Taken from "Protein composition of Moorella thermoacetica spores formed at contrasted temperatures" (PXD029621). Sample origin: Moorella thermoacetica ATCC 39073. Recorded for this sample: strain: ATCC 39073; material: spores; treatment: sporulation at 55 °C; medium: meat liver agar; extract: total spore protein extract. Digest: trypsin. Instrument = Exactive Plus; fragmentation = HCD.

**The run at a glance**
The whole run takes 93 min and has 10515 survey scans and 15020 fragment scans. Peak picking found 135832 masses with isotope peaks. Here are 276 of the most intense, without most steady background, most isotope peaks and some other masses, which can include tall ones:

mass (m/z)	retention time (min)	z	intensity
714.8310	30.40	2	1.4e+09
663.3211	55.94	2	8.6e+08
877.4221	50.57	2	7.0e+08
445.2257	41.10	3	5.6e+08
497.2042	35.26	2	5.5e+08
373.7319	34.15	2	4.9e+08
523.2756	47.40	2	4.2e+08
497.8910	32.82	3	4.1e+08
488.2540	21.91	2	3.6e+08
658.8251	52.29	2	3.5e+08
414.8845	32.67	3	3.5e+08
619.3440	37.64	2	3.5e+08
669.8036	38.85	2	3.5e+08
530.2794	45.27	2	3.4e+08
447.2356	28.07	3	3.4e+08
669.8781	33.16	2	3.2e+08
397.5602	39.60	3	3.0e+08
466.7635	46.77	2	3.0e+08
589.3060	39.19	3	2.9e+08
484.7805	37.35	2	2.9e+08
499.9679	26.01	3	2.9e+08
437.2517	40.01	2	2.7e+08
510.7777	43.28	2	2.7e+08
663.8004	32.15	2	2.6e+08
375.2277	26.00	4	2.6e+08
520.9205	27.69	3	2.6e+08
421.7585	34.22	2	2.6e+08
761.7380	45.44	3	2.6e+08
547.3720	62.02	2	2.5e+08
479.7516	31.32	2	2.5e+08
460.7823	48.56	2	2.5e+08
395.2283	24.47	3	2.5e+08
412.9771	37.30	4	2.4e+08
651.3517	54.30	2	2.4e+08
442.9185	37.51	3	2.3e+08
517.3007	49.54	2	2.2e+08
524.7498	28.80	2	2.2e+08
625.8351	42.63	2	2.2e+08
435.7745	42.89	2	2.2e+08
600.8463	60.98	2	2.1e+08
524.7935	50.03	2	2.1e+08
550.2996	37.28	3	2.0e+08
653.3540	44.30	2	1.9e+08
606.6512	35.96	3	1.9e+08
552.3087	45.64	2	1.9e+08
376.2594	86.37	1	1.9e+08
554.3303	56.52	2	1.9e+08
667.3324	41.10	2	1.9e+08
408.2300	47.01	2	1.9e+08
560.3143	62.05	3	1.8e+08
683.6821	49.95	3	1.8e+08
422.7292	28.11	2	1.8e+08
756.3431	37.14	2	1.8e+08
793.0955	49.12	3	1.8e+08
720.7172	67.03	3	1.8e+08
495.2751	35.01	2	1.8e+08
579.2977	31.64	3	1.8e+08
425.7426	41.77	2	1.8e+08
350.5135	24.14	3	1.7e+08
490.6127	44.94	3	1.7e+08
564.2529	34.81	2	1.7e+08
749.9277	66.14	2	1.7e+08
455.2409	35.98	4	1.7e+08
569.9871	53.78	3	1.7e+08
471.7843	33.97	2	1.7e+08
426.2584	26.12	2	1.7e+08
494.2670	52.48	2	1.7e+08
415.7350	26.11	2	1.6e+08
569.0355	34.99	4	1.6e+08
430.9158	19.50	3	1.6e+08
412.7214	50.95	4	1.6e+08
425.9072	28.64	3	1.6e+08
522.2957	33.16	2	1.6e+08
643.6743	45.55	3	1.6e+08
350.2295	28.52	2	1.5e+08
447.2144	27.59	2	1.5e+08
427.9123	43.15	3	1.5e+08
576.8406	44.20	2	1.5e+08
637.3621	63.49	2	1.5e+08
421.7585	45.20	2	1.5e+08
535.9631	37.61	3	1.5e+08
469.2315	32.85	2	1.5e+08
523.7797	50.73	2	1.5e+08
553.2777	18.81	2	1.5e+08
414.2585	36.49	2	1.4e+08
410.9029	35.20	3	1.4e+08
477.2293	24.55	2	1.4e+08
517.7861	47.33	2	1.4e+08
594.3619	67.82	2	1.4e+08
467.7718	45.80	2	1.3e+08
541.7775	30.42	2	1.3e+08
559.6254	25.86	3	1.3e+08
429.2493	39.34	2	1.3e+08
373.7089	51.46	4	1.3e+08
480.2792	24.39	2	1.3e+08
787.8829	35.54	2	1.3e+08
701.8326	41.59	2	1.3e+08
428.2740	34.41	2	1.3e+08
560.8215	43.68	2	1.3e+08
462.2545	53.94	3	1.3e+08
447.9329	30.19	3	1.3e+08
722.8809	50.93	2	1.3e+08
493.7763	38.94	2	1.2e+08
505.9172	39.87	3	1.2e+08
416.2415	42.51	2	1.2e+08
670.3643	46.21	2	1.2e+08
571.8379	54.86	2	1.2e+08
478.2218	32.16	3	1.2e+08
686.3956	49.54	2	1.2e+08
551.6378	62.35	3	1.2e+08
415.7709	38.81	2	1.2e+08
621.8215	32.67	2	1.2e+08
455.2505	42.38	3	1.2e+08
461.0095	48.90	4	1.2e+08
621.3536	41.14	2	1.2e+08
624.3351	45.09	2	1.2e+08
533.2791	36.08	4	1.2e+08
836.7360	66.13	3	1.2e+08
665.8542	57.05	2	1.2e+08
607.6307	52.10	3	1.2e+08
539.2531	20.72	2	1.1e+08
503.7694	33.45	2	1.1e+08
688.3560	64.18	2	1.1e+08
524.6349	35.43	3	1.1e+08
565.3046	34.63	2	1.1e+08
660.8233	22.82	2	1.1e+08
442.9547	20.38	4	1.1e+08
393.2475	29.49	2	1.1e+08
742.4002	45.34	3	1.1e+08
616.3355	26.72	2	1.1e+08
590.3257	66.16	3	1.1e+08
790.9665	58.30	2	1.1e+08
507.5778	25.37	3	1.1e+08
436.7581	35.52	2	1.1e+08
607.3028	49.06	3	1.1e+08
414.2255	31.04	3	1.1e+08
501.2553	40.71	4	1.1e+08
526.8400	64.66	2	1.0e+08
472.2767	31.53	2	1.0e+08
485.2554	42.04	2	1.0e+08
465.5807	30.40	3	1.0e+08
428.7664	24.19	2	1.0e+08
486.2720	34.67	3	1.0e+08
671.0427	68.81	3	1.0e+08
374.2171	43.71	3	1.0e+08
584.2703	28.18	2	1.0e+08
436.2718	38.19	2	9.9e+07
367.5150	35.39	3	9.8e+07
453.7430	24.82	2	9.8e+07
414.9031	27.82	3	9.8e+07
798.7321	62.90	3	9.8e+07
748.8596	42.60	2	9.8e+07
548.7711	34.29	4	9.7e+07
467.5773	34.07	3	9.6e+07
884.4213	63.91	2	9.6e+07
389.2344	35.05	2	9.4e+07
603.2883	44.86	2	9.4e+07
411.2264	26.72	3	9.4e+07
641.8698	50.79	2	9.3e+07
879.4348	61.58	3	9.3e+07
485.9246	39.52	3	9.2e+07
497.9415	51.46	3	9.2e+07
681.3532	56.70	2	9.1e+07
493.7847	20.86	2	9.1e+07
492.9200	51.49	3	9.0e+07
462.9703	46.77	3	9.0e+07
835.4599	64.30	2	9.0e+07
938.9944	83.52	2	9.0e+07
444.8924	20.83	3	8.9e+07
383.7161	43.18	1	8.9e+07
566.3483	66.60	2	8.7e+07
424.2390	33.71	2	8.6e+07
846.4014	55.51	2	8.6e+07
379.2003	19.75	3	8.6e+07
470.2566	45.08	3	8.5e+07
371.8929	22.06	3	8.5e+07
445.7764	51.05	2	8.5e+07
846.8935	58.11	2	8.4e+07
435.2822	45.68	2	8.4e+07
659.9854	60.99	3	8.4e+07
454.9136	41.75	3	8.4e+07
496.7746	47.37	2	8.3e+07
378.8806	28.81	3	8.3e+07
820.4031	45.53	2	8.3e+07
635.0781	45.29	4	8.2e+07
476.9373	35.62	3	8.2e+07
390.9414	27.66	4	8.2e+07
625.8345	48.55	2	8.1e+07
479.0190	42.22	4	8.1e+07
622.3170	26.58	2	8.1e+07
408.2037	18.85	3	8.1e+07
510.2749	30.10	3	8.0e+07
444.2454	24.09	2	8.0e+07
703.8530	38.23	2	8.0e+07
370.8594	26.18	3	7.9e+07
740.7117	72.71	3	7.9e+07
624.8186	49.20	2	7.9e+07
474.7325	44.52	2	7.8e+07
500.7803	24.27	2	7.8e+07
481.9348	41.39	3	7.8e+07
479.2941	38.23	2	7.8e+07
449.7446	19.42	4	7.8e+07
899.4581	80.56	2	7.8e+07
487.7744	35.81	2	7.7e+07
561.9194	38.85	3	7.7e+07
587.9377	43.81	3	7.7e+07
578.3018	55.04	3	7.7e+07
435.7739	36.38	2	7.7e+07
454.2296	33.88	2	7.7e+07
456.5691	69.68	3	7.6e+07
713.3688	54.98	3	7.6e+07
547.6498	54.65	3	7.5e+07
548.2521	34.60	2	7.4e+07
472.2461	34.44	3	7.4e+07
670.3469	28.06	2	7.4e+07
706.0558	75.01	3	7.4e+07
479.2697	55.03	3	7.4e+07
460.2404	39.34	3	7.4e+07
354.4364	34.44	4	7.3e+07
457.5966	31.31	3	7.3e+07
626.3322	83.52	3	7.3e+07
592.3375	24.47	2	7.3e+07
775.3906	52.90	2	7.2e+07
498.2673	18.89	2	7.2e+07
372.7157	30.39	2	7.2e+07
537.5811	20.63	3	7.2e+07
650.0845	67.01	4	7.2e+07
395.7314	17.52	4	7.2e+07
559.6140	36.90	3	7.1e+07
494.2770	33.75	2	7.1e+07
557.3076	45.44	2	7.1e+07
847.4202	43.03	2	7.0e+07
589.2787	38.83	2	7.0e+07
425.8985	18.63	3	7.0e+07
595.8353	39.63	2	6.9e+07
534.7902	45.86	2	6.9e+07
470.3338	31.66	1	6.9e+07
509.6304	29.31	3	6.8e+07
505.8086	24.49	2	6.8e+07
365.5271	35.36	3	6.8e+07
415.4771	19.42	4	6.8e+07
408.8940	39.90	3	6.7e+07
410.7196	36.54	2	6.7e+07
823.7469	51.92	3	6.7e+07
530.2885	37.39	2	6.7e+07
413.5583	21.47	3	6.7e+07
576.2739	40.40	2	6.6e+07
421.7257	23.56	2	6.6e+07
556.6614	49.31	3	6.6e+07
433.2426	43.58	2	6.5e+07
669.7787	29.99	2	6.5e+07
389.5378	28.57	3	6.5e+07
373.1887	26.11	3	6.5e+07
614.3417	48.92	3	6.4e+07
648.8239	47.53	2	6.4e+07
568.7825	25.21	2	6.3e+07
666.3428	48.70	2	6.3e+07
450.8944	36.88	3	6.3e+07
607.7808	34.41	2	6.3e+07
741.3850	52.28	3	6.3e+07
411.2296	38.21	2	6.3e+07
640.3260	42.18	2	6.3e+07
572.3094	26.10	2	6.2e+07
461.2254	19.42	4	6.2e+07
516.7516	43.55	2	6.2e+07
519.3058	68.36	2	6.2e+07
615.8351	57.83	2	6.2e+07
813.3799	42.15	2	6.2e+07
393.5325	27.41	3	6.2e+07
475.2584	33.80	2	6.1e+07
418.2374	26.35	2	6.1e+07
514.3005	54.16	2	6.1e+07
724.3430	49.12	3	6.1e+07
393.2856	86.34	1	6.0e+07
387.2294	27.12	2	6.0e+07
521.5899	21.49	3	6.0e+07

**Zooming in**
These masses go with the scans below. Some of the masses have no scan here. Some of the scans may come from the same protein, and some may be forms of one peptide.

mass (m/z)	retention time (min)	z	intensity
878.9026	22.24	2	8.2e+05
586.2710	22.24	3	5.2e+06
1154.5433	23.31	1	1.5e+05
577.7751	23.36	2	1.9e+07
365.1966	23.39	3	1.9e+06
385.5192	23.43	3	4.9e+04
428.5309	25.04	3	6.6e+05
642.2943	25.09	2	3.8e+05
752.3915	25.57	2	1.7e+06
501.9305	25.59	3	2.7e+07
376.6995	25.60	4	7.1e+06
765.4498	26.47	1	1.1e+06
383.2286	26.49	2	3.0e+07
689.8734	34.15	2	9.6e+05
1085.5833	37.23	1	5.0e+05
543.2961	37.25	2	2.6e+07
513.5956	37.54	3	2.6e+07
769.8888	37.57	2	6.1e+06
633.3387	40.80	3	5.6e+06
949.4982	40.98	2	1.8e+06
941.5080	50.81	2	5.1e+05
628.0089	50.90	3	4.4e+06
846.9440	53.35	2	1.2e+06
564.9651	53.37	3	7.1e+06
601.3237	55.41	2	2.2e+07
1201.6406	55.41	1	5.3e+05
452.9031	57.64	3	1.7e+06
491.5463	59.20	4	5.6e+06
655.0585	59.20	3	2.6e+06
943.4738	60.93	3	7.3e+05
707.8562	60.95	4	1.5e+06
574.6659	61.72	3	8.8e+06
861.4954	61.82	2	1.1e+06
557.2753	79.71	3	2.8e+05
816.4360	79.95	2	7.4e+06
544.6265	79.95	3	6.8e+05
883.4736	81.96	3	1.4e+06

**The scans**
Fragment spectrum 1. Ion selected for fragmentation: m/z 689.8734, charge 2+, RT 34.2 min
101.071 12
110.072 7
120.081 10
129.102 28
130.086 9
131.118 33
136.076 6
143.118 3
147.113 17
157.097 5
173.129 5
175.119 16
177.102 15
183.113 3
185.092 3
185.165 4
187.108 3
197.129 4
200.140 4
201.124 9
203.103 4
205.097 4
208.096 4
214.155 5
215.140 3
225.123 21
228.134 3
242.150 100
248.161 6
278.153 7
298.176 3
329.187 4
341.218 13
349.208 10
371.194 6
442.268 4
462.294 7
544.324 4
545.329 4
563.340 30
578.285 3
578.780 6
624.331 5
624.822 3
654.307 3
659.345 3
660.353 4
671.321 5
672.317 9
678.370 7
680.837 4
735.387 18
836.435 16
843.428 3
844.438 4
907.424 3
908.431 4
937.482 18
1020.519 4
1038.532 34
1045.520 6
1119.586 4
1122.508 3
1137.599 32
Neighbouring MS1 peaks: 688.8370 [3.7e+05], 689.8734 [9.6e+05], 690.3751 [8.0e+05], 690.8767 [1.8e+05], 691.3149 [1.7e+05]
Match: LQVTTTGDTLTTK (confident, 99%)
Annotated peaks:
- 101.071: immonium Q
- 129.102: y1-H2O
- 130.086: y1-NH3
- 147.113: y1
- 173.129: int VT-CO
- 183.113: int VT-H2O
- 185.092: int TT-H2O
- 197.129: int TL-H2O
- 200.140: int QV-CO
- 201.124: int VT
- 203.103: int TT
- 214.155: a2
- 215.140: int TL
- 225.123: b2-NH3
- 228.134: int QV
- 242.150: b2
- 248.161: y2
- 341.218: b3
- 349.208: y3
- 442.268: b4
- 462.294: y4
- 545.329: y5-H2O
- 563.340: y5
- 624.331: y12-H2O++
- 624.822: y12-NH3++
- 660.353: y6-H2O
- 678.370: y6
- 735.387: y7
- 836.435: y8
- 937.482: y9
- 1020.519: y10-H2O
- 1038.532: y10
- 1119.586: y11-H2O
- 1137.599: y11

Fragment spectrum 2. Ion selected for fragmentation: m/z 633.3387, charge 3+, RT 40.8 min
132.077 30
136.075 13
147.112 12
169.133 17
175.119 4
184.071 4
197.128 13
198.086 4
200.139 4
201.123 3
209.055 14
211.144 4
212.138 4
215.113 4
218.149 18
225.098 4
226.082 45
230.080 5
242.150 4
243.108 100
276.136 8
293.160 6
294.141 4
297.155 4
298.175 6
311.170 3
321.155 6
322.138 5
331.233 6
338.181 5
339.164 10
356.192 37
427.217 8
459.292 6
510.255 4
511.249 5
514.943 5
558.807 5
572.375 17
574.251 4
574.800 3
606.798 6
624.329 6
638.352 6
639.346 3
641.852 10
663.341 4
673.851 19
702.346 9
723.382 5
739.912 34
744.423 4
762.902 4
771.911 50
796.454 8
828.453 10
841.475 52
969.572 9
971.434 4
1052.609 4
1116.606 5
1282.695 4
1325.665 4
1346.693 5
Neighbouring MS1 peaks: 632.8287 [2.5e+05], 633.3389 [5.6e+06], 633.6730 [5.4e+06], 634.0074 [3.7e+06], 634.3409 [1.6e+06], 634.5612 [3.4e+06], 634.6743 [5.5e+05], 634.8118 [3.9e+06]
Match: NQLPVTEM[Oxidation]KPGDIGAIAK (confident, 99%)
Annotated peaks:
- 147.112: y1
- 169.133: int PV-CO
- 197.128: int PV
- 200.139: y2-H2O
- 201.123: y2-NH3
- 211.144: int LP
- 215.113: a2
- 218.149: y2
- 225.098: b2-H2O
- 226.082: b2-NH3
- 242.150: int QL
- 243.108: b2
- 276.136: int M[Oxidation]K
- 298.175: int PVT
- 331.233: y3
- 338.181: b3-H2O
- 339.164: b3-NH3
- 356.192: b3
- 427.217: int PVTE
- 459.292: y5
- 511.249: int PGDIGA
- 514.943: y15+++
- 558.807: y11++
- 572.375: y6
- 574.251: int PVTEM[Oxidation]
- 641.852: y13-CH4SO++
- 673.851: y13++
- 702.346: int PVTEM[Oxidation]K
- 723.382: y14++
- 739.912: y15-CH4SO++
- 744.423: y8
- 762.902: y15-H2O++
- 771.911: y15++
- 796.454: y16-CH4SO++
- 828.453: y16++
- 841.475: y9
- 969.572: y10
- 1052.609: y11-CH4SO
- 1116.606: y11
- 1282.695: y13-CH4SO
- 1346.693: y13

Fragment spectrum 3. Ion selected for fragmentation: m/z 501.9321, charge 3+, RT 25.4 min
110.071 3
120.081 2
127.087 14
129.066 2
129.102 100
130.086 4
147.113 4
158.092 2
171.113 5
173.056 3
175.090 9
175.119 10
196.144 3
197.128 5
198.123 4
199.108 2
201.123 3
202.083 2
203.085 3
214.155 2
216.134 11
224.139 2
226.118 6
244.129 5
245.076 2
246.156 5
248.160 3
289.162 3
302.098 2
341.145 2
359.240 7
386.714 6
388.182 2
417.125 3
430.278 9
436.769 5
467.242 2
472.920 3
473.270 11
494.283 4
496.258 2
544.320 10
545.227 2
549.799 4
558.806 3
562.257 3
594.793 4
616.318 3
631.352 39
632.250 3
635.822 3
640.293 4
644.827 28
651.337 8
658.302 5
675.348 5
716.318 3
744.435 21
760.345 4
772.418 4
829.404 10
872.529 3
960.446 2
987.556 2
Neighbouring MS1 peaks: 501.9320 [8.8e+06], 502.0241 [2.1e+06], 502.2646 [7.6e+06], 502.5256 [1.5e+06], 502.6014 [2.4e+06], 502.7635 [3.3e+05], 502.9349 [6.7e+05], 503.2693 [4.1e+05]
Match: SKGDEDKLSNALAR (confident, 99%)
Annotated peaks:
- 158.092: y1-NH3
- 173.056: int GD
- 175.119: y1
- 198.123: b2-H2O
- 199.108: b2-NH3
- 201.123: int LS
- 202.083: int SN
- 216.134: b2
- 244.129: int DK
- 245.076: int DE
- 246.156: y2
- 302.098: int GDE
- 359.240: y3
- 388.182: b4
- 417.125: int GDED
- 430.278: y4
- 436.769: y8++
- 472.920: y13+++
- 494.283: y9++
- 496.258: prec-NH3+++
- 544.320: y5
- 549.799: y10-H2O++
- 558.806: y10++
- 616.318: y11++
- 631.352: y6
- 632.250: b6
- 635.822: y12-H2O++
- 644.827: y12++
- 744.435: y7
- 760.345: b7
- 872.529: y8
- 987.556: y9

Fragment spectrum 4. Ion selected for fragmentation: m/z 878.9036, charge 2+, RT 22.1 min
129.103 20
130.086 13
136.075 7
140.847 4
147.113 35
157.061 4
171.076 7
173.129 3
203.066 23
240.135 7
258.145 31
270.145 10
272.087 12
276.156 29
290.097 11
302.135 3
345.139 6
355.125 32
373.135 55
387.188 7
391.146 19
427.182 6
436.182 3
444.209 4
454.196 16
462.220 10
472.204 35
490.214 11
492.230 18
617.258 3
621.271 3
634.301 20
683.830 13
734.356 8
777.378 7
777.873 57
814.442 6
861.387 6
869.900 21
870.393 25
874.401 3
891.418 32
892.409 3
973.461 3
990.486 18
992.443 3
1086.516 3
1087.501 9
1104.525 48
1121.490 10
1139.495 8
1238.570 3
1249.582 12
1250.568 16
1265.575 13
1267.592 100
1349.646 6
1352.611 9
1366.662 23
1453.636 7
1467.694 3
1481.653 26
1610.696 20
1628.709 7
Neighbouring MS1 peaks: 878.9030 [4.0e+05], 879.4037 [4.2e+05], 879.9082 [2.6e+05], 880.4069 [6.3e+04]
Match: SDSTVYNVNRESEEK (confident, 99%)
Annotated peaks:
- 129.103: y1-H2O
- 130.086: y1-NH3
- 136.075: immonium Y
- 147.113: y1
- 203.066: b2
- 258.145: y2-H2O
- 272.087: b3-H2O
- 276.156: y2
- 290.097: b3
- 373.135: b4-H2O
- 387.188: y3-H2O
- 391.146: b4
- 462.220: a5
- 472.204: b5-H2O
- 490.214: b5
- 492.230: y4
- 621.271: y5
- 634.301: y10++
- 683.830: y11++
- 734.356: y12++
- 777.378: y6
- 777.873: y13++
- 869.900: prec-H2O++
- 870.393: prec-NH3++
- 891.418: y7
- 973.461: y8-NH3
- 990.486: y8
- 1086.516: y9-H2O
- 1087.501: y9-NH3
- 1104.525: y9
- 1249.582: y10-H2O
- 1250.568: y10-NH3
- 1265.575: b11
- 1267.592: y10
- 1349.646: y11-NH3
- 1352.611: b12
- 1366.662: y11
- 1467.694: y12
- 1481.653: b13
- 1610.696: b14

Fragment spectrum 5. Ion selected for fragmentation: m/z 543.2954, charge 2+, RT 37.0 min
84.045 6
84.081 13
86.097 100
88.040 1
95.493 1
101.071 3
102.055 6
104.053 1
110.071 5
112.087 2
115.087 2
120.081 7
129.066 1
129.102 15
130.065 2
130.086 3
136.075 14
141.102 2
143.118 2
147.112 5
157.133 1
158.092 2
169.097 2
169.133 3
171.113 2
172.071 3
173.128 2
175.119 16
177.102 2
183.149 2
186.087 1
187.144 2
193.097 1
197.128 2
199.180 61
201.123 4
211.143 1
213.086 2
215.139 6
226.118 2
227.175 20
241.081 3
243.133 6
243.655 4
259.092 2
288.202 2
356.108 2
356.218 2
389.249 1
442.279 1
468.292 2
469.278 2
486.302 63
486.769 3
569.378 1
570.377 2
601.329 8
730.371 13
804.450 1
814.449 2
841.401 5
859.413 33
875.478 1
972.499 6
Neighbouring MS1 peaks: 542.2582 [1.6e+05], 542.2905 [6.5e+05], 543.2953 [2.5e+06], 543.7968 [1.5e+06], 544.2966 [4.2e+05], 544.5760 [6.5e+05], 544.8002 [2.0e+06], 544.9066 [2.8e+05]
Match: LLEEDPTLR (confident, 99%)
Annotated peaks:
- 84.045: immonium E-H2O
- 86.097: immonium L/I
- 88.040: immonium D
- 102.055: immonium E
- 112.087: immonium R-NH3
- 158.092: y1-NH3
- 175.119: y1
- 187.144: int TL-CO
- 197.128: int TL-H2O
- 199.180: a2
- 213.086: int DP
- 215.139: int TL
- 227.175: b2
- 241.081: int EE-H2O
- 243.133: int LE
- 243.655: y4++
- 259.092: int EE
- 288.202: y2
- 356.218: b3
- 389.249: y3
- 468.292: y4-H2O
- 469.278: y4-NH3
- 486.302: y4
- 601.329: y5
- 730.371: y6
- 841.401: y7-H2O
- 859.413: y7
- 972.499: y8

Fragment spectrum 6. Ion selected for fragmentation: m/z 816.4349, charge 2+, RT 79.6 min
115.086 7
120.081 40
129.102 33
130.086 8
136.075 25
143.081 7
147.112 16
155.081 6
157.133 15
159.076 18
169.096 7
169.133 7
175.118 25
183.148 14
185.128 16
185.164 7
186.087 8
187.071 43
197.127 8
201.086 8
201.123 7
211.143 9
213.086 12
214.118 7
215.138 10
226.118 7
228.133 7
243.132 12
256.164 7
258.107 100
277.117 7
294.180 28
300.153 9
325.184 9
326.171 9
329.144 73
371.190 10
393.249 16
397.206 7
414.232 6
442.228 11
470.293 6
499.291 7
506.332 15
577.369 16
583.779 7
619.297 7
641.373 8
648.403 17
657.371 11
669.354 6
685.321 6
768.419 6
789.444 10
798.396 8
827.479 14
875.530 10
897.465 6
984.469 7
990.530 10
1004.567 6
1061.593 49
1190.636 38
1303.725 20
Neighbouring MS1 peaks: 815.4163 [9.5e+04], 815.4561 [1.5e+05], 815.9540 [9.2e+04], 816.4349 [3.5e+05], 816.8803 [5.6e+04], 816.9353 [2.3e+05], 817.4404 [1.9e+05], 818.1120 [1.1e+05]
Match: DAAALEGENLAALVFK (confident, 99%)
Annotated peaks:
- 115.086: int AA-CO
- 120.081: immonium F
- 129.102: y1-H2O
- 130.086: y1-NH3
- 143.081: int AA
- 147.112: y1
- 157.133: int AL-CO
- 159.076: a2
- 185.128: int AL
- 187.071: b2
- 214.118: int AAA
- 215.138: int LE-CO
- 228.133: int NL
- 243.132: int LE
- 256.164: int AAL
- 258.107: b3
- 294.180: y2
- 300.153: int LEG
- 329.144: b4
- 371.190: int ALEG
- 393.249: y3
- 414.232: a5
- 442.228: b5
- 506.332: y4
- 577.369: y5
- 648.403: y6
- 875.530: y8
- 1004.567: y9
- 1061.593: y10
- 1190.636: y11
- 1303.725: y12

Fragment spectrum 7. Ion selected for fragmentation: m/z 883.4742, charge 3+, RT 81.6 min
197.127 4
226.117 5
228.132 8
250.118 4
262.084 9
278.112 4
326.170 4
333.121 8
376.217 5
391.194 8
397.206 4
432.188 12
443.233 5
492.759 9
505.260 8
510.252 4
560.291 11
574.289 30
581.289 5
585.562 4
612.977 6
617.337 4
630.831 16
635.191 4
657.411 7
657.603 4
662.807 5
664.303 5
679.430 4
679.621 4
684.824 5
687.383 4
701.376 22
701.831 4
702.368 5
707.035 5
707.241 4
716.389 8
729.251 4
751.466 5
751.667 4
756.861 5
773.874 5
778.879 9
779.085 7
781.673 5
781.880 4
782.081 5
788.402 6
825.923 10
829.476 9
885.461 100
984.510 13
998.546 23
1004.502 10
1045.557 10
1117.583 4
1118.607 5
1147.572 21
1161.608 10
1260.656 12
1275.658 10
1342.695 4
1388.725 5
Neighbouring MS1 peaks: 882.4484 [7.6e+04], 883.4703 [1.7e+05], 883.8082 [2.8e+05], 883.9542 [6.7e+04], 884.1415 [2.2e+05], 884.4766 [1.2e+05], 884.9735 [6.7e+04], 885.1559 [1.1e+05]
Match: NM[Oxidation]AVKPVLDYIINYLPSPVEATGK (confident, 99%)
Annotated peaks:
- 197.127: int PV
- 228.132: int IN
- 250.118: int NY-CO
- 262.084: b2
- 278.112: int NY
- 326.170: int PVE
- 333.121: b3
- 376.217: y4
- 391.194: int INY
- 397.206: int PVEA
- 432.188: b4
- 443.233: y9++
- 492.759: b9++
- 505.260: y5
- 510.252: int PSPVE
- 574.289: b10++
- 581.289: int PSPVEA
- 630.831: b11++
- 701.376: y7
- 788.402: y8
- 825.923: b14++
- 885.461: y9
- 984.510: b9
- 998.546: y10
- 1147.572: b10
- 1161.608: y11
- 1260.656: b11
- 1275.658: y12
- 1388.725: y13

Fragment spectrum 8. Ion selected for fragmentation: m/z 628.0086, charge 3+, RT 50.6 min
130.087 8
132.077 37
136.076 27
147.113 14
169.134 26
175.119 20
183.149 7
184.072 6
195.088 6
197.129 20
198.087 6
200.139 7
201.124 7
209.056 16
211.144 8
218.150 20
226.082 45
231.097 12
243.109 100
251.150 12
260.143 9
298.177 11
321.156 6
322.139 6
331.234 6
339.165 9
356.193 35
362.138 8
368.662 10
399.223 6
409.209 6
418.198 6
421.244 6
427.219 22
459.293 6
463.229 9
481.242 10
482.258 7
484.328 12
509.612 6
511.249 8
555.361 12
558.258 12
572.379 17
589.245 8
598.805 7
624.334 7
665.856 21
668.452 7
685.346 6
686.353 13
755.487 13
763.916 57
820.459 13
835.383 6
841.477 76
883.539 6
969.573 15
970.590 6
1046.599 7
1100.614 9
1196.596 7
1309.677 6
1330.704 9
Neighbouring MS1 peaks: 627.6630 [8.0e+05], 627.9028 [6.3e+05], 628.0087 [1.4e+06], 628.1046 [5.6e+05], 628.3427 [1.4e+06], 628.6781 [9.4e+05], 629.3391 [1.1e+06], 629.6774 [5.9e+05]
Compared with scan 2, the neutral mass is about 15.99 Da lighter. The peaks in common include that scan's b3, y1, y2, y3, y5, y6, y9 and y10. Moved by the same mass, divided by the ion's charge: scan 2's y11 to 1100.614, y13 to 1330.704, y13++ to 665.856, y15++ to 763.916, y15+++ to 509.612.
Match: NQLPVTEMKPGDIGAIAK (confident, 99%)
Annotated peaks:
- 130.087: y1-NH3
- 147.113: y1
- 169.134: int PV-CO
- 183.149: int LP-CO
- 197.129: int PV
- 200.139: y2-H2O
- 201.124: y2-NH3
- 211.144: int LP
- 218.150: y2
- 226.082: b2-NH3
- 231.097: int TE
- 243.109: b2
- 260.143: int MK
- 298.177: int PVT
- 331.234: y3
- 339.165: b3-NH3
- 356.193: b3
- 362.138: int TEM
- 421.244: y9++
- 427.219: int PVTE
- 459.293: y5
- 509.612: y15+++
- 511.249: int PGDIGA
- 558.258: int PVTEM
- 572.379: y6
- 665.856: y13++
- 686.353: int PVTEMK
- 763.916: y15++
- 820.459: y16++
- 841.477: y9
- 969.573: y10
- 1100.614: y11
- 1330.704: y13

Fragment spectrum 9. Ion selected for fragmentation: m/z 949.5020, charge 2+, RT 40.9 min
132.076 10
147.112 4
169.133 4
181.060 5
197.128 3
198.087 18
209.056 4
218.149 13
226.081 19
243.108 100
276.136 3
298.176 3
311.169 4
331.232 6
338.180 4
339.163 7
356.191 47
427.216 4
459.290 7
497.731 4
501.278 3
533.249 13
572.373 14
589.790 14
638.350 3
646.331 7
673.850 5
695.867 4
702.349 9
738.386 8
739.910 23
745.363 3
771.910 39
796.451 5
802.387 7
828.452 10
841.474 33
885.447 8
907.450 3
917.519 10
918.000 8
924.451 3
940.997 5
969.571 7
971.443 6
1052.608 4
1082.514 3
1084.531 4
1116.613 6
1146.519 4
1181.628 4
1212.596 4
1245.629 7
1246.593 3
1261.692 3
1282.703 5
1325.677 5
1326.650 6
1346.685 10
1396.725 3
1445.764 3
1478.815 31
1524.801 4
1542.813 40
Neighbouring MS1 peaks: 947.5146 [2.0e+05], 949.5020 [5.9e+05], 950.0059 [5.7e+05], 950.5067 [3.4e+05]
The same neutral mass as scan 2, at another charge and at about the same time. Shared peaks include scan 2's y6, y9, y10, y11, y13, y13++, y15++ and y16++.
Match: NQLPVTEM[Oxidation]KPGDIGAIAK (confident, 99%)
Annotated peaks:
- 147.112: y1
- 169.133: int PV-CO
- 197.128: int PV
- 218.149: y2
- 226.081: b2-NH3
- 243.108: b2
- 276.136: int M[Oxidation]K
- 298.176: int PVT
- 331.232: y3
- 338.180: b3-H2O
- 339.163: b3-NH3
- 356.191: b3
- 427.216: int PVTE
- 459.290: y5
- 572.373: y6
- 673.850: y13++
- 702.349: int PVTEM[Oxidation]K
- 739.910: y15-CH4SO++
- 771.910: y15++
- 796.451: y16-CH4SO++
- 828.452: y16++
- 841.474: y9
- 940.997: prec-NH3++
- 969.571: y10
- 1052.608: y11-CH4SO
- 1116.613: y11
- 1346.685: y13
- 1445.764: y14
- 1478.815: y15-CH4SO
- 1524.801: y15-H2O
- 1542.813: y15

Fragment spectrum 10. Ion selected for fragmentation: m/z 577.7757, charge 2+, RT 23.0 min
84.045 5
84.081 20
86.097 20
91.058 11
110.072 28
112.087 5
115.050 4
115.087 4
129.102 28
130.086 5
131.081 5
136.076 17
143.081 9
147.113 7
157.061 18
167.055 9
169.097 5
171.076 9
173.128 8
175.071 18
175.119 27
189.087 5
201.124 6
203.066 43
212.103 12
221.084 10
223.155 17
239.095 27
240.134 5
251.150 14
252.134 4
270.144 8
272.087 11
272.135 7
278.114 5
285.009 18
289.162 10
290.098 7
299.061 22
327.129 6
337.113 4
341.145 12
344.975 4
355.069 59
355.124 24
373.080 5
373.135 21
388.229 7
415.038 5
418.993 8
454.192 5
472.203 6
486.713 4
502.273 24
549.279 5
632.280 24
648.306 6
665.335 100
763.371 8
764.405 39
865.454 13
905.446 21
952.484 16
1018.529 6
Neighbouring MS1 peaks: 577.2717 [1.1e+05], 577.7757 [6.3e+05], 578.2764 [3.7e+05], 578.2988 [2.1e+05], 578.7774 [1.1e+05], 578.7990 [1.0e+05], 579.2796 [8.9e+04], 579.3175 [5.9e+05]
Against scan 4, the neutral mass is about 602.26 Da lighter. Shared peaks include scan 4's b2 and b3. Moved by the same mass: scan 4's y6 to 175.119 (y1 here), y7 to 289.162 (y2 here), y8 to 388.229 (y3 here), y9 to 502.273 (y4 here), y10 to 665.335 (y5 here).
Match: SDSTVYNVNR (confident, 99%)
Annotated peaks:
- 112.087: immonium R-NH3
- 136.076: immonium Y
- 171.076: int ST-H2O
- 173.128: int TV-CO
- 175.071: a2
- 175.119: y1
- 189.087: int ST
- 201.124: int TV
- 203.066: b2
- 272.087: b3-H2O
- 272.135: y2-NH3
- 278.114: int YN
- 289.162: y2
- 290.098: b3
- 373.135: b4-H2O
- 388.229: y3
- 472.203: b5-H2O
- 502.273: y4
- 648.306: y5-NH3
- 665.335: y5
- 764.405: y6
- 865.454: y7
- 952.484: y8

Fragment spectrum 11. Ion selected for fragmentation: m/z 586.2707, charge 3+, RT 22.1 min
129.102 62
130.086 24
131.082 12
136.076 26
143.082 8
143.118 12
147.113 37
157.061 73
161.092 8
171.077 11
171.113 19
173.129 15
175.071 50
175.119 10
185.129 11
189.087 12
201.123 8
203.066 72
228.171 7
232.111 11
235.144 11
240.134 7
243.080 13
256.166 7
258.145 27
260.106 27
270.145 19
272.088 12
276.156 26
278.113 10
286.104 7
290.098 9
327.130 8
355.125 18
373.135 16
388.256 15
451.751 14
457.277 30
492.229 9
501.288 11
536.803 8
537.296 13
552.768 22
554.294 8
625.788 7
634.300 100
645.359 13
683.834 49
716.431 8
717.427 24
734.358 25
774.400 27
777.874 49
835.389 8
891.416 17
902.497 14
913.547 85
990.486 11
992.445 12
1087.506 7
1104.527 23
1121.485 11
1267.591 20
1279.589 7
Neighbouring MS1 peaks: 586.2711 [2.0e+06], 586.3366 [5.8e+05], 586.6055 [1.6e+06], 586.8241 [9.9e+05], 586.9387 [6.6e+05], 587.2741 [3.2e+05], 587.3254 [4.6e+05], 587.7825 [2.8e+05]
Same neutral mass as scan 4, at another charge and at about the same time. Shared peaks include scan 4's y7, y8, y9, y10, y10++, y11++, y12++ and y13++.
Match: SDSTVYNVNRESEEK (confident, 99%)
Annotated peaks:
- 129.102: y1-H2O
- 130.086: y1-NH3
- 136.076: immonium Y
- 147.113: y1
- 161.092: int ST-CO
- 171.077: int ST-H2O
- 173.129: int TV-CO
- 175.071: a2
- 189.087: int ST
- 201.123: int TV
- 203.066: b2
- 258.145: y2-H2O
- 272.088: b3-H2O
- 276.156: y2
- 278.113: int YN
- 290.098: b3
- 373.135: b4-H2O
- 492.229: y4
- 552.768: y9++
- 625.788: y10-NH3++
- 634.300: y10++
- 683.834: y11++
- 734.358: y12++
- 777.874: y13++
- 835.389: y14++
- 891.416: y7
- 990.486: y8
- 1087.506: y9-NH3
- 1104.527: y9
- 1267.591: y10

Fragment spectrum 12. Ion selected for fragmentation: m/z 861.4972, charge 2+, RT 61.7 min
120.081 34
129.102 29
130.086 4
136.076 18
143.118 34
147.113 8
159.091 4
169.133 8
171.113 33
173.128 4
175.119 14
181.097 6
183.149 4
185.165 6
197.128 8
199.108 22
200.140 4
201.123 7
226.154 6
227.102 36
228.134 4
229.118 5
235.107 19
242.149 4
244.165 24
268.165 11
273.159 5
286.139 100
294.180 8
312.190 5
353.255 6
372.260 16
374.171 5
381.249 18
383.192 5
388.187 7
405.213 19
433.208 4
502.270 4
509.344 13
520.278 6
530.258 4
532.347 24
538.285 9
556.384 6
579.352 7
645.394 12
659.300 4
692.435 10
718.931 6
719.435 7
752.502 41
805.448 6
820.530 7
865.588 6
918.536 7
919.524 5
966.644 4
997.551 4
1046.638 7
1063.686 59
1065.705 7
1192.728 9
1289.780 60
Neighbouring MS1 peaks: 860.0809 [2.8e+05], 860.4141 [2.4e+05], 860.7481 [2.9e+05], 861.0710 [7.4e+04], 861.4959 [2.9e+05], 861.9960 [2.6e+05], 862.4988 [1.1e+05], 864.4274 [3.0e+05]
Match: GIDFPEPTLPVAIKPK (confident, 99%)
Annotated peaks:
- 120.081: immonium F
- 129.102: y1-H2O
- 130.086: y1-NH3
- 143.118: a2
- 147.113: y1
- 169.133: int PV-CO
- 171.113: b2
- 181.097: int PT-H2O
- 197.128: int PV
- 199.108: int PT
- 201.123: int ID-CO
- 226.154: y2-H2O
- 227.102: int PE
- 229.118: int ID
- 244.165: y2
- 268.165: int PVA
- 286.139: b3
- 294.180: int PTL-H2O
- 312.190: int PTL
- 372.260: y3
- 374.171: int FPE
- 381.249: int LPVA
- 405.213: a4
- 433.208: b4
- 509.344: int PVAIK
- 530.258: b5
- 532.347: y10++
- 538.285: int PEPTL
- 556.384: y5
- 579.352: int PTLPVA
- 645.394: y12++
- 659.300: b6
- 718.931: y13++
- 719.435: y13++ 13C
- 752.502: y7
- 865.588: y8
- 1063.686: y10
- 1192.728: y11
- 1289.780: y12

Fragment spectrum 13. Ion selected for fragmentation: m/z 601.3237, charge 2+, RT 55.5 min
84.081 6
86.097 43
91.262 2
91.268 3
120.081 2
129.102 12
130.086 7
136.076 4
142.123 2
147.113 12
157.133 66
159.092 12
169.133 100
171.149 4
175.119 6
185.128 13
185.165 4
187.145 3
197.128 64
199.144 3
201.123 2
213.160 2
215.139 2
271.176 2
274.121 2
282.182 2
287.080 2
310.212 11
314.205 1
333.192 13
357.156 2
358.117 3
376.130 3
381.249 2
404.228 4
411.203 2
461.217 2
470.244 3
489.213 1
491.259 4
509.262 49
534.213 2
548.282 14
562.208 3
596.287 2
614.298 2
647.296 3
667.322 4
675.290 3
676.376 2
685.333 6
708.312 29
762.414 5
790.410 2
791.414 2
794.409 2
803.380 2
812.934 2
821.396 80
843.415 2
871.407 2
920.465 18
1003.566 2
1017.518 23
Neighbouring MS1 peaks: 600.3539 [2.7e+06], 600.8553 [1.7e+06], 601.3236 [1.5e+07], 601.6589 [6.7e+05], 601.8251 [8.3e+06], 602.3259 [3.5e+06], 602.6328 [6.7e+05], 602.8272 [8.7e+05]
Match: AIPVLC[Carbamidomethyl]GSAWK (confident, 99%)
Annotated peaks:
- 84.081: immonium K-NH3
- 86.097: immonium L/I
- 129.102: y1-H2O
- 130.086: y1-NH3
- 147.113: y1
- 157.133: a2
- 159.092: immonium W
- 169.133: int PV-CO
- 185.128: b2
- 185.165: int VL-CO
- 197.128: int PV
- 213.160: int VL
- 274.121: int LC[Carbamidomethyl]
- 282.182: b3
- 310.212: int IPV
- 333.192: y2
- 376.130: int C[Carbamidomethyl]GSA
- 381.249: b4
- 404.228: y3
- 411.203: y7++
- 470.244: int PVLC[Carbamidomethyl]
- 491.259: y4
- 509.262: y9++
- 548.282: y5
- 614.298: int PVLC[Carbamidomethyl]GS
- 708.312: y6
- 803.380: y7-H2O
- 821.396: y7
- 920.465: y8
- 1017.518: y9

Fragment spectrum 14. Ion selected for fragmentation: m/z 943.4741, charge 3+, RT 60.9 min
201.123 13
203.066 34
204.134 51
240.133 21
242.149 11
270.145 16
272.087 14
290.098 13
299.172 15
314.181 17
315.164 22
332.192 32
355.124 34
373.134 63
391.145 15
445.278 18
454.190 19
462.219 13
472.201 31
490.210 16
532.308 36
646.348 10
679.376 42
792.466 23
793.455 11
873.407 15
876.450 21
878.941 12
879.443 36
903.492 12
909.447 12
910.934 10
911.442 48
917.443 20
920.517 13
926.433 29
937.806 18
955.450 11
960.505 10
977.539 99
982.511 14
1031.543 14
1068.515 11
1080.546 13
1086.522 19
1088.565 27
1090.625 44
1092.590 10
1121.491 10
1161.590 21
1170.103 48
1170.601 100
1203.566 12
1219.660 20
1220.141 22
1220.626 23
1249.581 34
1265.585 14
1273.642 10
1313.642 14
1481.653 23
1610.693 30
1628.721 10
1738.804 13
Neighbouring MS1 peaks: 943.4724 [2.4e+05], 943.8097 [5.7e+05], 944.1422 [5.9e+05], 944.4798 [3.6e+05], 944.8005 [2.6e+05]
Against scan 4, this peptide measures about 1071.61 Da heavier. The peaks in common include scan 4's b2, b3, b4, b5, b11, b13 and b14. Shifted by that mass, divided by the ion's charge: scan 4's y10++ to 1170.103 (y20++ here).
Match: SDSTVYNVNRESEEKIGQLFSLQGK (confident, 99%)
Annotated peaks:
- 201.123: int TV
- 203.066: b2
- 204.134: y2
- 242.149: int QL
- 272.087: b3-H2O
- 290.098: b3
- 299.172: int IGQ
- 314.181: y3-H2O
- 315.164: y3-NH3
- 332.192: y3
- 373.134: b4-H2O
- 391.145: b4
- 445.278: y4
- 462.219: a5
- 472.201: b5-H2O
- 490.210: b5
- 532.308: y5
- 679.376: y6
- 792.466: y7
- 903.492: y8-NH3
- 917.443: b16-H2O++
- 920.517: y8
- 926.433: b16++
- 937.806: prec-NH3+++
- 960.505: y9-NH3
- 977.539: y9
- 1031.543: y18++
- 1088.565: y19++
- 1090.625: y10
- 1161.590: y20-NH3++
- 1170.103: y20++
- 1170.601: y20++ 13C
- 1265.585: b11
- 1481.653: b13
- 1610.693: b14
- 1738.804: b15

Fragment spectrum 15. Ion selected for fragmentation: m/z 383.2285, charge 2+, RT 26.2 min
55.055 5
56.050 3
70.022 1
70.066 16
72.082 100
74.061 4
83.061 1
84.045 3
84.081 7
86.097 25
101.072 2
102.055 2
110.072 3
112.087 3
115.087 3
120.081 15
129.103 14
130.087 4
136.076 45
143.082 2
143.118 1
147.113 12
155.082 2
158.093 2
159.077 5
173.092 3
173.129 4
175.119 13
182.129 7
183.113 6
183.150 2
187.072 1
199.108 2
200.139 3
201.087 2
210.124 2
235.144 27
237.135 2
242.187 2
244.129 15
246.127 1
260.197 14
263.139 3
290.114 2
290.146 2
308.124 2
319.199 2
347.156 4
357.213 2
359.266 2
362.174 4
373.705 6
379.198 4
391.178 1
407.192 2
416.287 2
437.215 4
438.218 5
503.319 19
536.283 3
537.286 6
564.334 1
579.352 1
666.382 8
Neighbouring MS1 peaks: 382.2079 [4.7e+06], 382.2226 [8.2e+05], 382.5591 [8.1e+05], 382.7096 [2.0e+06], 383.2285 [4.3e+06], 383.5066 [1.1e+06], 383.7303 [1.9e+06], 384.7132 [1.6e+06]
Match: VYSGVLK (confident, 99%)
Annotated peaks:
- 72.082: immonium V
- 84.081: immonium K-NH3
- 86.097: immonium L/I
- 129.103: y1-H2O
- 130.087: y1-NH3
- 136.076: immonium Y
- 147.113: y1
- 235.144: a2
- 242.187: y2-H2O
- 244.129: int SGV
- 260.197: y2
- 263.139: b2
- 290.114: int YSG-H2O
- 308.124: int YSG
- 357.213: int SGVL
- 359.266: y3
- 379.198: a4
- 407.192: b4
- 416.287: y4
- 503.319: y5
- 666.382: y6

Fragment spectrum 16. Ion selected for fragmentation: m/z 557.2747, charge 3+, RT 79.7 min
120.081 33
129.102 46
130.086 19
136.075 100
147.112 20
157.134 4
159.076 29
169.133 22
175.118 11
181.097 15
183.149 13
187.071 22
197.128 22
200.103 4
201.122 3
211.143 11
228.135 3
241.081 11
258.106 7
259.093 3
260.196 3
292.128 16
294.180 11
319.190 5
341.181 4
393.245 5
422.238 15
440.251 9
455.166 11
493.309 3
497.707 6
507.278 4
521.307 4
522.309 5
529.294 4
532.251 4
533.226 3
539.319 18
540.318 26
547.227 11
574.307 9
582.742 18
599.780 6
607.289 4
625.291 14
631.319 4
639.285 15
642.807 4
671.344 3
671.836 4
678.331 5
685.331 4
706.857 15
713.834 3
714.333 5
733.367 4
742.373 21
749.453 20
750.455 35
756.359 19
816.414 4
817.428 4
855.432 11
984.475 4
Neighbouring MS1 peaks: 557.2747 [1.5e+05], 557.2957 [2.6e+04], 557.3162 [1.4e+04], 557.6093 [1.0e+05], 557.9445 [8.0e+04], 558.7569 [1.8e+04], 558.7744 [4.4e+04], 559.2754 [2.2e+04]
Match: DAAALEGENLAALVFK and a calcium ion in place of two protons (+37.947 Da), position not fixed by the fragments (possible, 40%)
Annotated peaks:
- 120.081: immonium F
- 129.102: y1-H2O
- 130.086: y1-NH3
- 147.112: y1
- 159.076: a2
- 187.071: b2
- 197.128: y3++
- 258.106: b3
- 294.180: y2
- 393.245: y3
- 671.344: y12++
- 706.857: y13++
- 733.367: y14-H2O++
- 742.373: y14++

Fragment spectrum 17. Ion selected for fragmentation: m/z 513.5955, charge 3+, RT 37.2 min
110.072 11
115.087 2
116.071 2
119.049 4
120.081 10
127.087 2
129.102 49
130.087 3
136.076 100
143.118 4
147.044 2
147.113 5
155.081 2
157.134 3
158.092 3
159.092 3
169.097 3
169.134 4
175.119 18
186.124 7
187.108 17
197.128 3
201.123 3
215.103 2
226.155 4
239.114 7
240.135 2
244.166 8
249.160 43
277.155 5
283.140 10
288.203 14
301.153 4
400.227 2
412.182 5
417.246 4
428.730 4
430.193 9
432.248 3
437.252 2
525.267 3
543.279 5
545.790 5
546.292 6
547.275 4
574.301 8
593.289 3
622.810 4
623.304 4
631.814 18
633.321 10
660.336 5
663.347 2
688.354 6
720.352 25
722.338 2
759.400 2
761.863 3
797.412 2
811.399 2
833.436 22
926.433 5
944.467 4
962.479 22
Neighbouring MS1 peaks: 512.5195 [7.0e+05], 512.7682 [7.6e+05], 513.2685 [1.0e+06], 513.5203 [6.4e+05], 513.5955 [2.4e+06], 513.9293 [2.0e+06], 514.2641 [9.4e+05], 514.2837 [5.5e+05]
Match: YLDGKELSSEEIR (confident, 99%)
Annotated peaks:
- 136.076: immonium Y
- 158.092: y1-NH3
- 175.119: y1
- 186.124: int GK
- 201.123: int LS
- 249.160: a2
- 277.155: b2
- 288.203: y2
- 301.153: int DGK
- 417.246: y3
- 430.193: int DGKE
- 545.790: y9++
- 546.292: y4
- 574.301: y10++
- 622.810: y11-H2O++
- 623.304: y11-NH3++
- 631.814: y11++
- 633.321: y5
- 688.354: y12++
- 720.352: y6
- 833.436: y7
- 944.467: y8-H2O
- 962.479: y8

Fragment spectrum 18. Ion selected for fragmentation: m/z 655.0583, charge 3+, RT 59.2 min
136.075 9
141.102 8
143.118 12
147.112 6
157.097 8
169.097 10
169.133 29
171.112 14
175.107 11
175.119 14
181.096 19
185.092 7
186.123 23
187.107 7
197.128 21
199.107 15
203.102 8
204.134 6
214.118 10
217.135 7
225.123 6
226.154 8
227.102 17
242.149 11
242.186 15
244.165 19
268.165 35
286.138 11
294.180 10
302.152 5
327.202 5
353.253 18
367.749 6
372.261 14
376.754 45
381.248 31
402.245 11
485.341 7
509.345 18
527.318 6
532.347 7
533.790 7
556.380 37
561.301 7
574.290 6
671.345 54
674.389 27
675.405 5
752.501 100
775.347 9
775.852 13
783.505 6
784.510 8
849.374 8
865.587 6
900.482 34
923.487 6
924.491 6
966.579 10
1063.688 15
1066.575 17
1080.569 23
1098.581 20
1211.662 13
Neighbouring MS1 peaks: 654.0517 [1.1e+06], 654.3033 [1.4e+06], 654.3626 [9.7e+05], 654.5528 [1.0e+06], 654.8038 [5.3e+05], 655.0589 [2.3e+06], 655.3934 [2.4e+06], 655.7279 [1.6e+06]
Relative to scan 12, the neutral mass is about 241.17 Da heavier. Recurring here: scan 12's y1, y2, y3, y5, y7, y8, y10 and y10++. Moved by the same mass: scan 12's b3 to 527.318 (b5 here), b4 to 674.389 (b6 here), b6 to 900.482 (b8 here).
Match: LKGIDFPEPTLPVAIKPK (confident, 99%)
Annotated peaks:
- 141.102: b3-H2O++
- 143.118: int GI-CO
- 147.112: y1
- 169.133: int PV-CO
- 171.112: int GI
- 181.096: int PT-H2O
- 186.123: int KG
- 197.128: int PV
- 199.107: int PT
- 226.154: y2-H2O
- 227.102: int PE
- 242.186: b2
- 244.165: y2
- 268.165: int PVA
- 286.138: int GID
- 372.261: y3
- 376.754: y7++
- 381.248: int LPVA
- 485.341: y4
- 509.345: int PVAIK
- 527.318: b5
- 532.347: y10++
- 556.380: y5
- 674.389: b6
- 752.501: y7
- 865.587: y8
- 900.482: b8
- 1063.688: y10
- 1080.569: b10-H2O
- 1098.581: b10
- 1211.662: b11

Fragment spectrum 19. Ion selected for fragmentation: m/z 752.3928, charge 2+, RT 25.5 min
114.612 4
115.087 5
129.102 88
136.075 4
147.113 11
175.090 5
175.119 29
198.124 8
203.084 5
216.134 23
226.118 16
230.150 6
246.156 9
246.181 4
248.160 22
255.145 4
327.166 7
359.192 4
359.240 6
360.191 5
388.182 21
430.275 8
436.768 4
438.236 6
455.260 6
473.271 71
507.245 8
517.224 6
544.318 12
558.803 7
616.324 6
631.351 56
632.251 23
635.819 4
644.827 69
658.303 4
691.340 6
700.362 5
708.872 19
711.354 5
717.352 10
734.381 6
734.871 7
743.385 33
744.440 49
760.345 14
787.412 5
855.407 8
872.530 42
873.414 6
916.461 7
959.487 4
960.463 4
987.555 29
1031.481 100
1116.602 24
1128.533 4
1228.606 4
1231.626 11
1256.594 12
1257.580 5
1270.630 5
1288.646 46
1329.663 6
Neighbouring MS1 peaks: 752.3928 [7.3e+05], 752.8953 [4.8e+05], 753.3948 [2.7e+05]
Same neutral mass as scan 3, in a different charge state and at about the same time. The peaks in common include scan 3's y5, y6, y7, y8, y8++, y9, y10++ and y12++.
Match: SKGDEDKLSNALAR (confident, 99%)
Annotated peaks:
- 175.119: y1
- 198.124: b2-H2O
- 216.134: b2
- 246.156: y2
- 255.145: b3-H2O
- 359.240: y3
- 388.182: b4
- 430.275: y4
- 436.768: y8++
- 517.224: b5
- 544.318: y5
- 558.803: y10++
- 631.351: y6
- 632.251: b6
- 635.819: y12-H2O++
- 644.827: y12++
- 700.362: y13-NH3++
- 708.872: y13++
- 743.385: prec-H2O++
- 744.440: y7
- 760.345: b7
- 872.530: y8
- 960.463: b9
- 987.555: y9
- 1116.602: y10
- 1231.626: y11
- 1270.630: y12-H2O
- 1288.646: y12
- 1329.663: b13
Another precursor seems to contribute: AMISRVEEDPQTK/2 at m/z 752.37, with y1 147.113, b2 203.084, y2 248.160, y4 473.271, b7 787.412, b9 1031.481, b10 1128.533, b11 1256.594

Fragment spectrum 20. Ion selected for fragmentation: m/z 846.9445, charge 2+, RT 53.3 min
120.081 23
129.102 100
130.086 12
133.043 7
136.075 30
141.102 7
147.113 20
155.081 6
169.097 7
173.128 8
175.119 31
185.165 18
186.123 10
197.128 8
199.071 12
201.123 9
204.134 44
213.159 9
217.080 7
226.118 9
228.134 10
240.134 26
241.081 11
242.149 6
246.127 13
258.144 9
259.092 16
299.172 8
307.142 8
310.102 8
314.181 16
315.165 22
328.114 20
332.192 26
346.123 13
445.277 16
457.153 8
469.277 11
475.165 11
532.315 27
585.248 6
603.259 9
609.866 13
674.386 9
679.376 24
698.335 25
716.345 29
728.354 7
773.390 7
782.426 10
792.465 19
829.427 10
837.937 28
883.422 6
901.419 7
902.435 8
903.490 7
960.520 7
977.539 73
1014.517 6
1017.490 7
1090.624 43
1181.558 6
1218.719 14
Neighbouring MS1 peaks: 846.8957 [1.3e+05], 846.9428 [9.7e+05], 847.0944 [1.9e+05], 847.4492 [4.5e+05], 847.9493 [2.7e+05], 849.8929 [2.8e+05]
Against scan 14, this peptide measures about 1135.53 Da lighter. Shared peaks include that scan's y2, y3, y4, y5, y6, y7, y9 and y10. Moved by the same mass: that scan's b13 to 346.123 (b3 here), b14 to 475.165 (b4 here).
Match: ESEEKIGQLFSLQGK (confident, 99%)
Annotated peaks:
- 120.081: immonium F
- 129.102: y1-H2O
- 130.086: y1-NH3
- 147.113: y1
- 173.128: int SL-CO
- 186.123: y2-H2O
- 199.071: b2-H2O
- 201.123: int SL
- 204.134: y2
- 217.080: b2
- 240.134: int EK-H2O
- 241.081: int EE-H2O
- 242.149: int QL
- 258.144: int EK
- 259.092: int EE
- 299.172: int IGQ
- 314.181: y3-H2O
- 315.165: y3-NH3
- 328.114: b3-H2O
- 332.192: y3
- 346.123: b3
- 445.277: y4
- 457.153: b4-H2O
- 475.165: b4
- 532.315: y5
- 585.248: b5-H2O
- 603.259: b5
- 609.866: y11++
- 674.386: y12++
- 679.376: y6
- 698.335: b6-H2O
- 716.345: b6
- 782.426: y14++
- 792.465: y7
- 837.937: prec-H2O++
- 883.422: b8-H2O
- 901.419: b8
- 903.490: y8-NH3
- 960.520: y9-NH3
- 977.539: y9
- 1014.517: b9
- 1090.624: y10
- 1218.719: y11

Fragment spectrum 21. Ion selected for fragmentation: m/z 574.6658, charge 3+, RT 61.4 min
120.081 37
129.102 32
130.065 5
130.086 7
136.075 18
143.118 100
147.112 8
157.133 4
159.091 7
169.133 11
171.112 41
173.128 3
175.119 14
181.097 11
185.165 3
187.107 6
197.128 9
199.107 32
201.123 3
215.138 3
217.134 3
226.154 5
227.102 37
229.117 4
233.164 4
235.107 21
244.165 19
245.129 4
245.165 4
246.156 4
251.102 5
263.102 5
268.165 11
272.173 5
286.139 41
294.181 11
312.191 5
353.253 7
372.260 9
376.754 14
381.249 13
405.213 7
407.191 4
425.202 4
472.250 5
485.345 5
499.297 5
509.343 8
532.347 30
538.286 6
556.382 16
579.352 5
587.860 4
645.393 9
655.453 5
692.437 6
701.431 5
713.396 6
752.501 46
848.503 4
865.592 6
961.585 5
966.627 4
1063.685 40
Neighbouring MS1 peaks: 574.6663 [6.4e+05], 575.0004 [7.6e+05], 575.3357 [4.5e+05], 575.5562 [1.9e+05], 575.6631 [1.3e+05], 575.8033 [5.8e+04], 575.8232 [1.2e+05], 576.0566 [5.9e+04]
The same neutral mass as scan 12, in a different charge state and at about the same time. Recurring here: that scan's y2, y3, y5, y7, y8, y10, y10++ and y12++.
Match: GIDFPEPTLPVAIKPK (confident, 99%)
Annotated peaks:
- 120.081: immonium F
- 129.102: y1-H2O
- 130.086: y1-NH3
- 143.118: a2
- 147.112: y1
- 169.133: int PV-CO
- 171.112: b2
- 181.097: int PT-H2O
- 197.128: int PV
- 199.107: int PT
- 201.123: int ID-CO
- 215.138: int TL
- 217.134: int FP-CO
- 226.154: y2-H2O
- 227.102: int PE
- 229.117: int ID
- 235.107: int DF-CO
- 244.165: y2
- 245.129: int FP
- 263.102: int DF
- 268.165: int PVA
- 286.139: b3
- 294.181: int PTL-H2O
- 312.191: int PTL
- 372.260: y3
- 376.754: y7++
- 381.249: int LPVA
- 425.202: int PEPT
- 485.345: y4
- 509.343: int PVAIK
- 532.347: y10++
- 538.286: int PEPTL
- 556.382: y5
- 579.352: int PTLPVA
- 587.860: y11-H2O++
- 645.393: y12++
- 655.453: y6
- 752.501: y7
- 865.592: y8
- 966.627: y9
- 1063.685: y10

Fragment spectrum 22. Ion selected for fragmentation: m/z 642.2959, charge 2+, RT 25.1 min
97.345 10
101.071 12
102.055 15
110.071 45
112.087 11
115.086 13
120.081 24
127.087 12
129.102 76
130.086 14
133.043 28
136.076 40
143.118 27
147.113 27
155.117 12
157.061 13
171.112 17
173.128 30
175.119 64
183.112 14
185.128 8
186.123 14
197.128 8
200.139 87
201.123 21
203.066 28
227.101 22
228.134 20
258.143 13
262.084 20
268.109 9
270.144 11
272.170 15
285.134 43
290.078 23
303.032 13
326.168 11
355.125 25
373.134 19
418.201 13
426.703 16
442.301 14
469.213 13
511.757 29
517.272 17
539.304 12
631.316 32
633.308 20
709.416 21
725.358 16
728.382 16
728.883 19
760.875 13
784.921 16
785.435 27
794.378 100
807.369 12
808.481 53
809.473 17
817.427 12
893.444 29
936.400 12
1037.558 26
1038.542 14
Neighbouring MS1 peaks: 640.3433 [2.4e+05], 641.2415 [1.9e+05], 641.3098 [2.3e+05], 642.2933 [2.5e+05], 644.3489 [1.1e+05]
Compared with scan 10, the neutral mass is about 129.04 Da heavier. Recurring here: scan 10's b2. Moved by the same mass: scan 10's y2 to 418.201 (y3 here), y3 to 517.272 (y4 here), y4 to 631.316 (y5 here), y5 to 794.378 (y6 here), y6 to 893.444 (y7 here).
Match: SDSTVYNVNRE (confident, 99%)
Annotated peaks:
- 102.055: immonium E
- 112.087: immonium R-NH3
- 136.076: immonium Y
- 203.066: b2
- 373.134: b4-H2O
- 418.201: y3
- 517.272: y4
- 631.316: y5
- 794.378: y6
- 893.444: y7

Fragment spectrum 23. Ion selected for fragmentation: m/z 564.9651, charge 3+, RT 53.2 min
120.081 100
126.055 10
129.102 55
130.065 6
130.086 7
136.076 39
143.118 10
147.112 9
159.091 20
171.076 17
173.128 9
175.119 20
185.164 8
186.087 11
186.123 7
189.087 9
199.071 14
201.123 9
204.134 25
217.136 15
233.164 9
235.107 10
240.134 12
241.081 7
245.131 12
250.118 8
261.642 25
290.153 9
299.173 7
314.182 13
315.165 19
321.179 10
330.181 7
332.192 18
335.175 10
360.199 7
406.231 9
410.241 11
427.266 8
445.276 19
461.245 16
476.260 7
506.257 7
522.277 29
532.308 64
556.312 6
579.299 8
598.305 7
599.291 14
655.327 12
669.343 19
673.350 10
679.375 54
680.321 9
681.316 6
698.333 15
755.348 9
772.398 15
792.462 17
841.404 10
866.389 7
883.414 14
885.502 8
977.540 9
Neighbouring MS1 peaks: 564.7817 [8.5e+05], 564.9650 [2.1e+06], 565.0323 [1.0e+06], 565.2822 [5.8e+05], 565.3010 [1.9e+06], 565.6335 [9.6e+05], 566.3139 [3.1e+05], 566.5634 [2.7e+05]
Same neutral mass as scan 20, at another charge and at about the same time. Shared peaks include scan 20's y1, y2, y3, y4, y5, y6, y7 and y9.
Match: ESEEKIGQLFSLQGK (confident, 99%)
Annotated peaks:
- 120.081: immonium F
- 129.102: y1-H2O
- 130.086: y1-NH3
- 147.112: y1
- 173.128: int SL-CO
- 186.087: int GQ
- 186.123: y2-H2O
- 189.087: a2
- 199.071: b2-H2O
- 201.123: int SL
- 204.134: y2
- 235.107: int FS
- 299.173: int IGQ
- 314.182: y3-H2O
- 315.165: y3-NH3
- 332.192: y3
- 427.266: y4-H2O
- 445.276: y4
- 532.308: y5
- 679.375: y6
- 698.333: b6-H2O
- 755.348: b7-H2O
- 792.462: y7
- 883.414: b8-H2O
- 977.540: y9

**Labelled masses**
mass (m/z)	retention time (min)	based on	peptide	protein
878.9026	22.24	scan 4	SDSTVYNVNRESEEK	Elongation factor G (Q2RJD3)
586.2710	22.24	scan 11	SDSTVYNVNRESEEK	Elongation factor G (Q2RJD3)
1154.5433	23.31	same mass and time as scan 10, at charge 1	SDSTVYNVNR	Elongation factor G (Q2RJD3)
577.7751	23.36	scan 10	SDSTVYNVNR	Elongation factor G (Q2RJD3)
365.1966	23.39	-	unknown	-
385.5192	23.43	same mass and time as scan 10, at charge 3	SDSTVYNVNR	Elongation factor G (Q2RJD3)
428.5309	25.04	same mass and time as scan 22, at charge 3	SDSTVYNVNRE	Elongation factor G (Q2RJD3)
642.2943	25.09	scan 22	SDSTVYNVNRE	Elongation factor G (Q2RJD3)
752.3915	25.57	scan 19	SKGDEDKLSNALAR	Elongation factor G (Q2RJD3)
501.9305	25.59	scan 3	SKGDEDKLSNALAR	Elongation factor G (Q2RJD3)
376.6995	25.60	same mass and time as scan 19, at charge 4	SKGDEDKLSNALAR	Elongation factor G (Q2RJD3)
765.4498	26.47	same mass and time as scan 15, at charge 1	VYSGVLK	Elongation factor G (Q2RJD3)
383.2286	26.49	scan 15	VYSGVLK	Elongation factor G (Q2RJD3)
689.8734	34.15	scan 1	LQVTTTGDTLTTK	Elongation factor G (Q2RJD3)
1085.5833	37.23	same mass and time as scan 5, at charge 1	LLEEDPTLR	Elongation factor G (Q2RJD3)
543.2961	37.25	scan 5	LLEEDPTLR	Elongation factor G (Q2RJD3)
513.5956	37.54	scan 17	YLDGKELSSEEIR	Elongation factor G (Q2RJD3)
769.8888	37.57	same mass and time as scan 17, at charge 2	YLDGKELSSEEIR	Elongation factor G (Q2RJD3)
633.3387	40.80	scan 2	NQLPVTEM[Oxidation]KPGDIGAIAK	Elongation factor G (Q2RJD3)
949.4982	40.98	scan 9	NQLPVTEM[Oxidation]KPGDIGAIAK	Elongation factor G (Q2RJD3)
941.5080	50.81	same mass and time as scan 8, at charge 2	NQLPVTEMKPGDIGAIAK	Elongation factor G (Q2RJD3)
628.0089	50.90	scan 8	NQLPVTEMKPGDIGAIAK	Elongation factor G (Q2RJD3)
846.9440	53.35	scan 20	ESEEKIGQLFSLQGK	Elongation factor G (Q2RJD3)
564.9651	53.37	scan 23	ESEEKIGQLFSLQGK	Elongation factor G (Q2RJD3)
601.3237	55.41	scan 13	AIPVLC[Carbamidomethyl]GSAWK	Elongation factor G (Q2RJD3)
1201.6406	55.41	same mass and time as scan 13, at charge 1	AIPVLC[Carbamidomethyl]GSAWK	Elongation factor G (Q2RJD3)
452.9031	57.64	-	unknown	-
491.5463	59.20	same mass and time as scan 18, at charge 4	LKGIDFPEPTLPVAIKPK	Elongation factor G (Q2RJD3)
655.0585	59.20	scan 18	LKGIDFPEPTLPVAIKPK	Elongation factor G (Q2RJD3)
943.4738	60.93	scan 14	SDSTVYNVNRESEEKIGQLFSLQGK	Elongation factor G (Q2RJD3)
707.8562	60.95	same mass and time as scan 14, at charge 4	SDSTVYNVNRESEEKIGQLFSLQGK	Elongation factor G (Q2RJD3)
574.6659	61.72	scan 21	GIDFPEPTLPVAIKPK	Elongation factor G (Q2RJD3)
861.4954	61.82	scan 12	GIDFPEPTLPVAIKPK	Elongation factor G (Q2RJD3)
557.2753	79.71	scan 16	DAAALEGENLAALVFK, carrying a calcium ion in place of two protons (+37.947 Da) at an undetermined site (only a guess)	Elongation factor G (Q2RJD3), if the peptide is right
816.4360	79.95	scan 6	DAAALEGENLAALVFK	Elongation factor G (Q2RJD3)
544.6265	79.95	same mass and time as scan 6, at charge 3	DAAALEGENLAALVFK	Elongation factor G (Q2RJD3)
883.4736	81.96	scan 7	NM[Oxidation]AVKPVLDYIINYLPSPVEATGK	Elongation factor G (Q2RJD3)

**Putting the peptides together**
- Scans 1, 2, 3, 4, 5, 6, 7, 8, 9, 10, 11, 12, 13, 14, 15, 17, 18, 19, 20, 21, 22 and 23: 16 peptides of Elongation factor G (Moth_1142, Q2RJD3). These scans cover residues 225-237, 249-299, 314-376 and 382-422 of its 680 residues. Scan 16 may belong here too.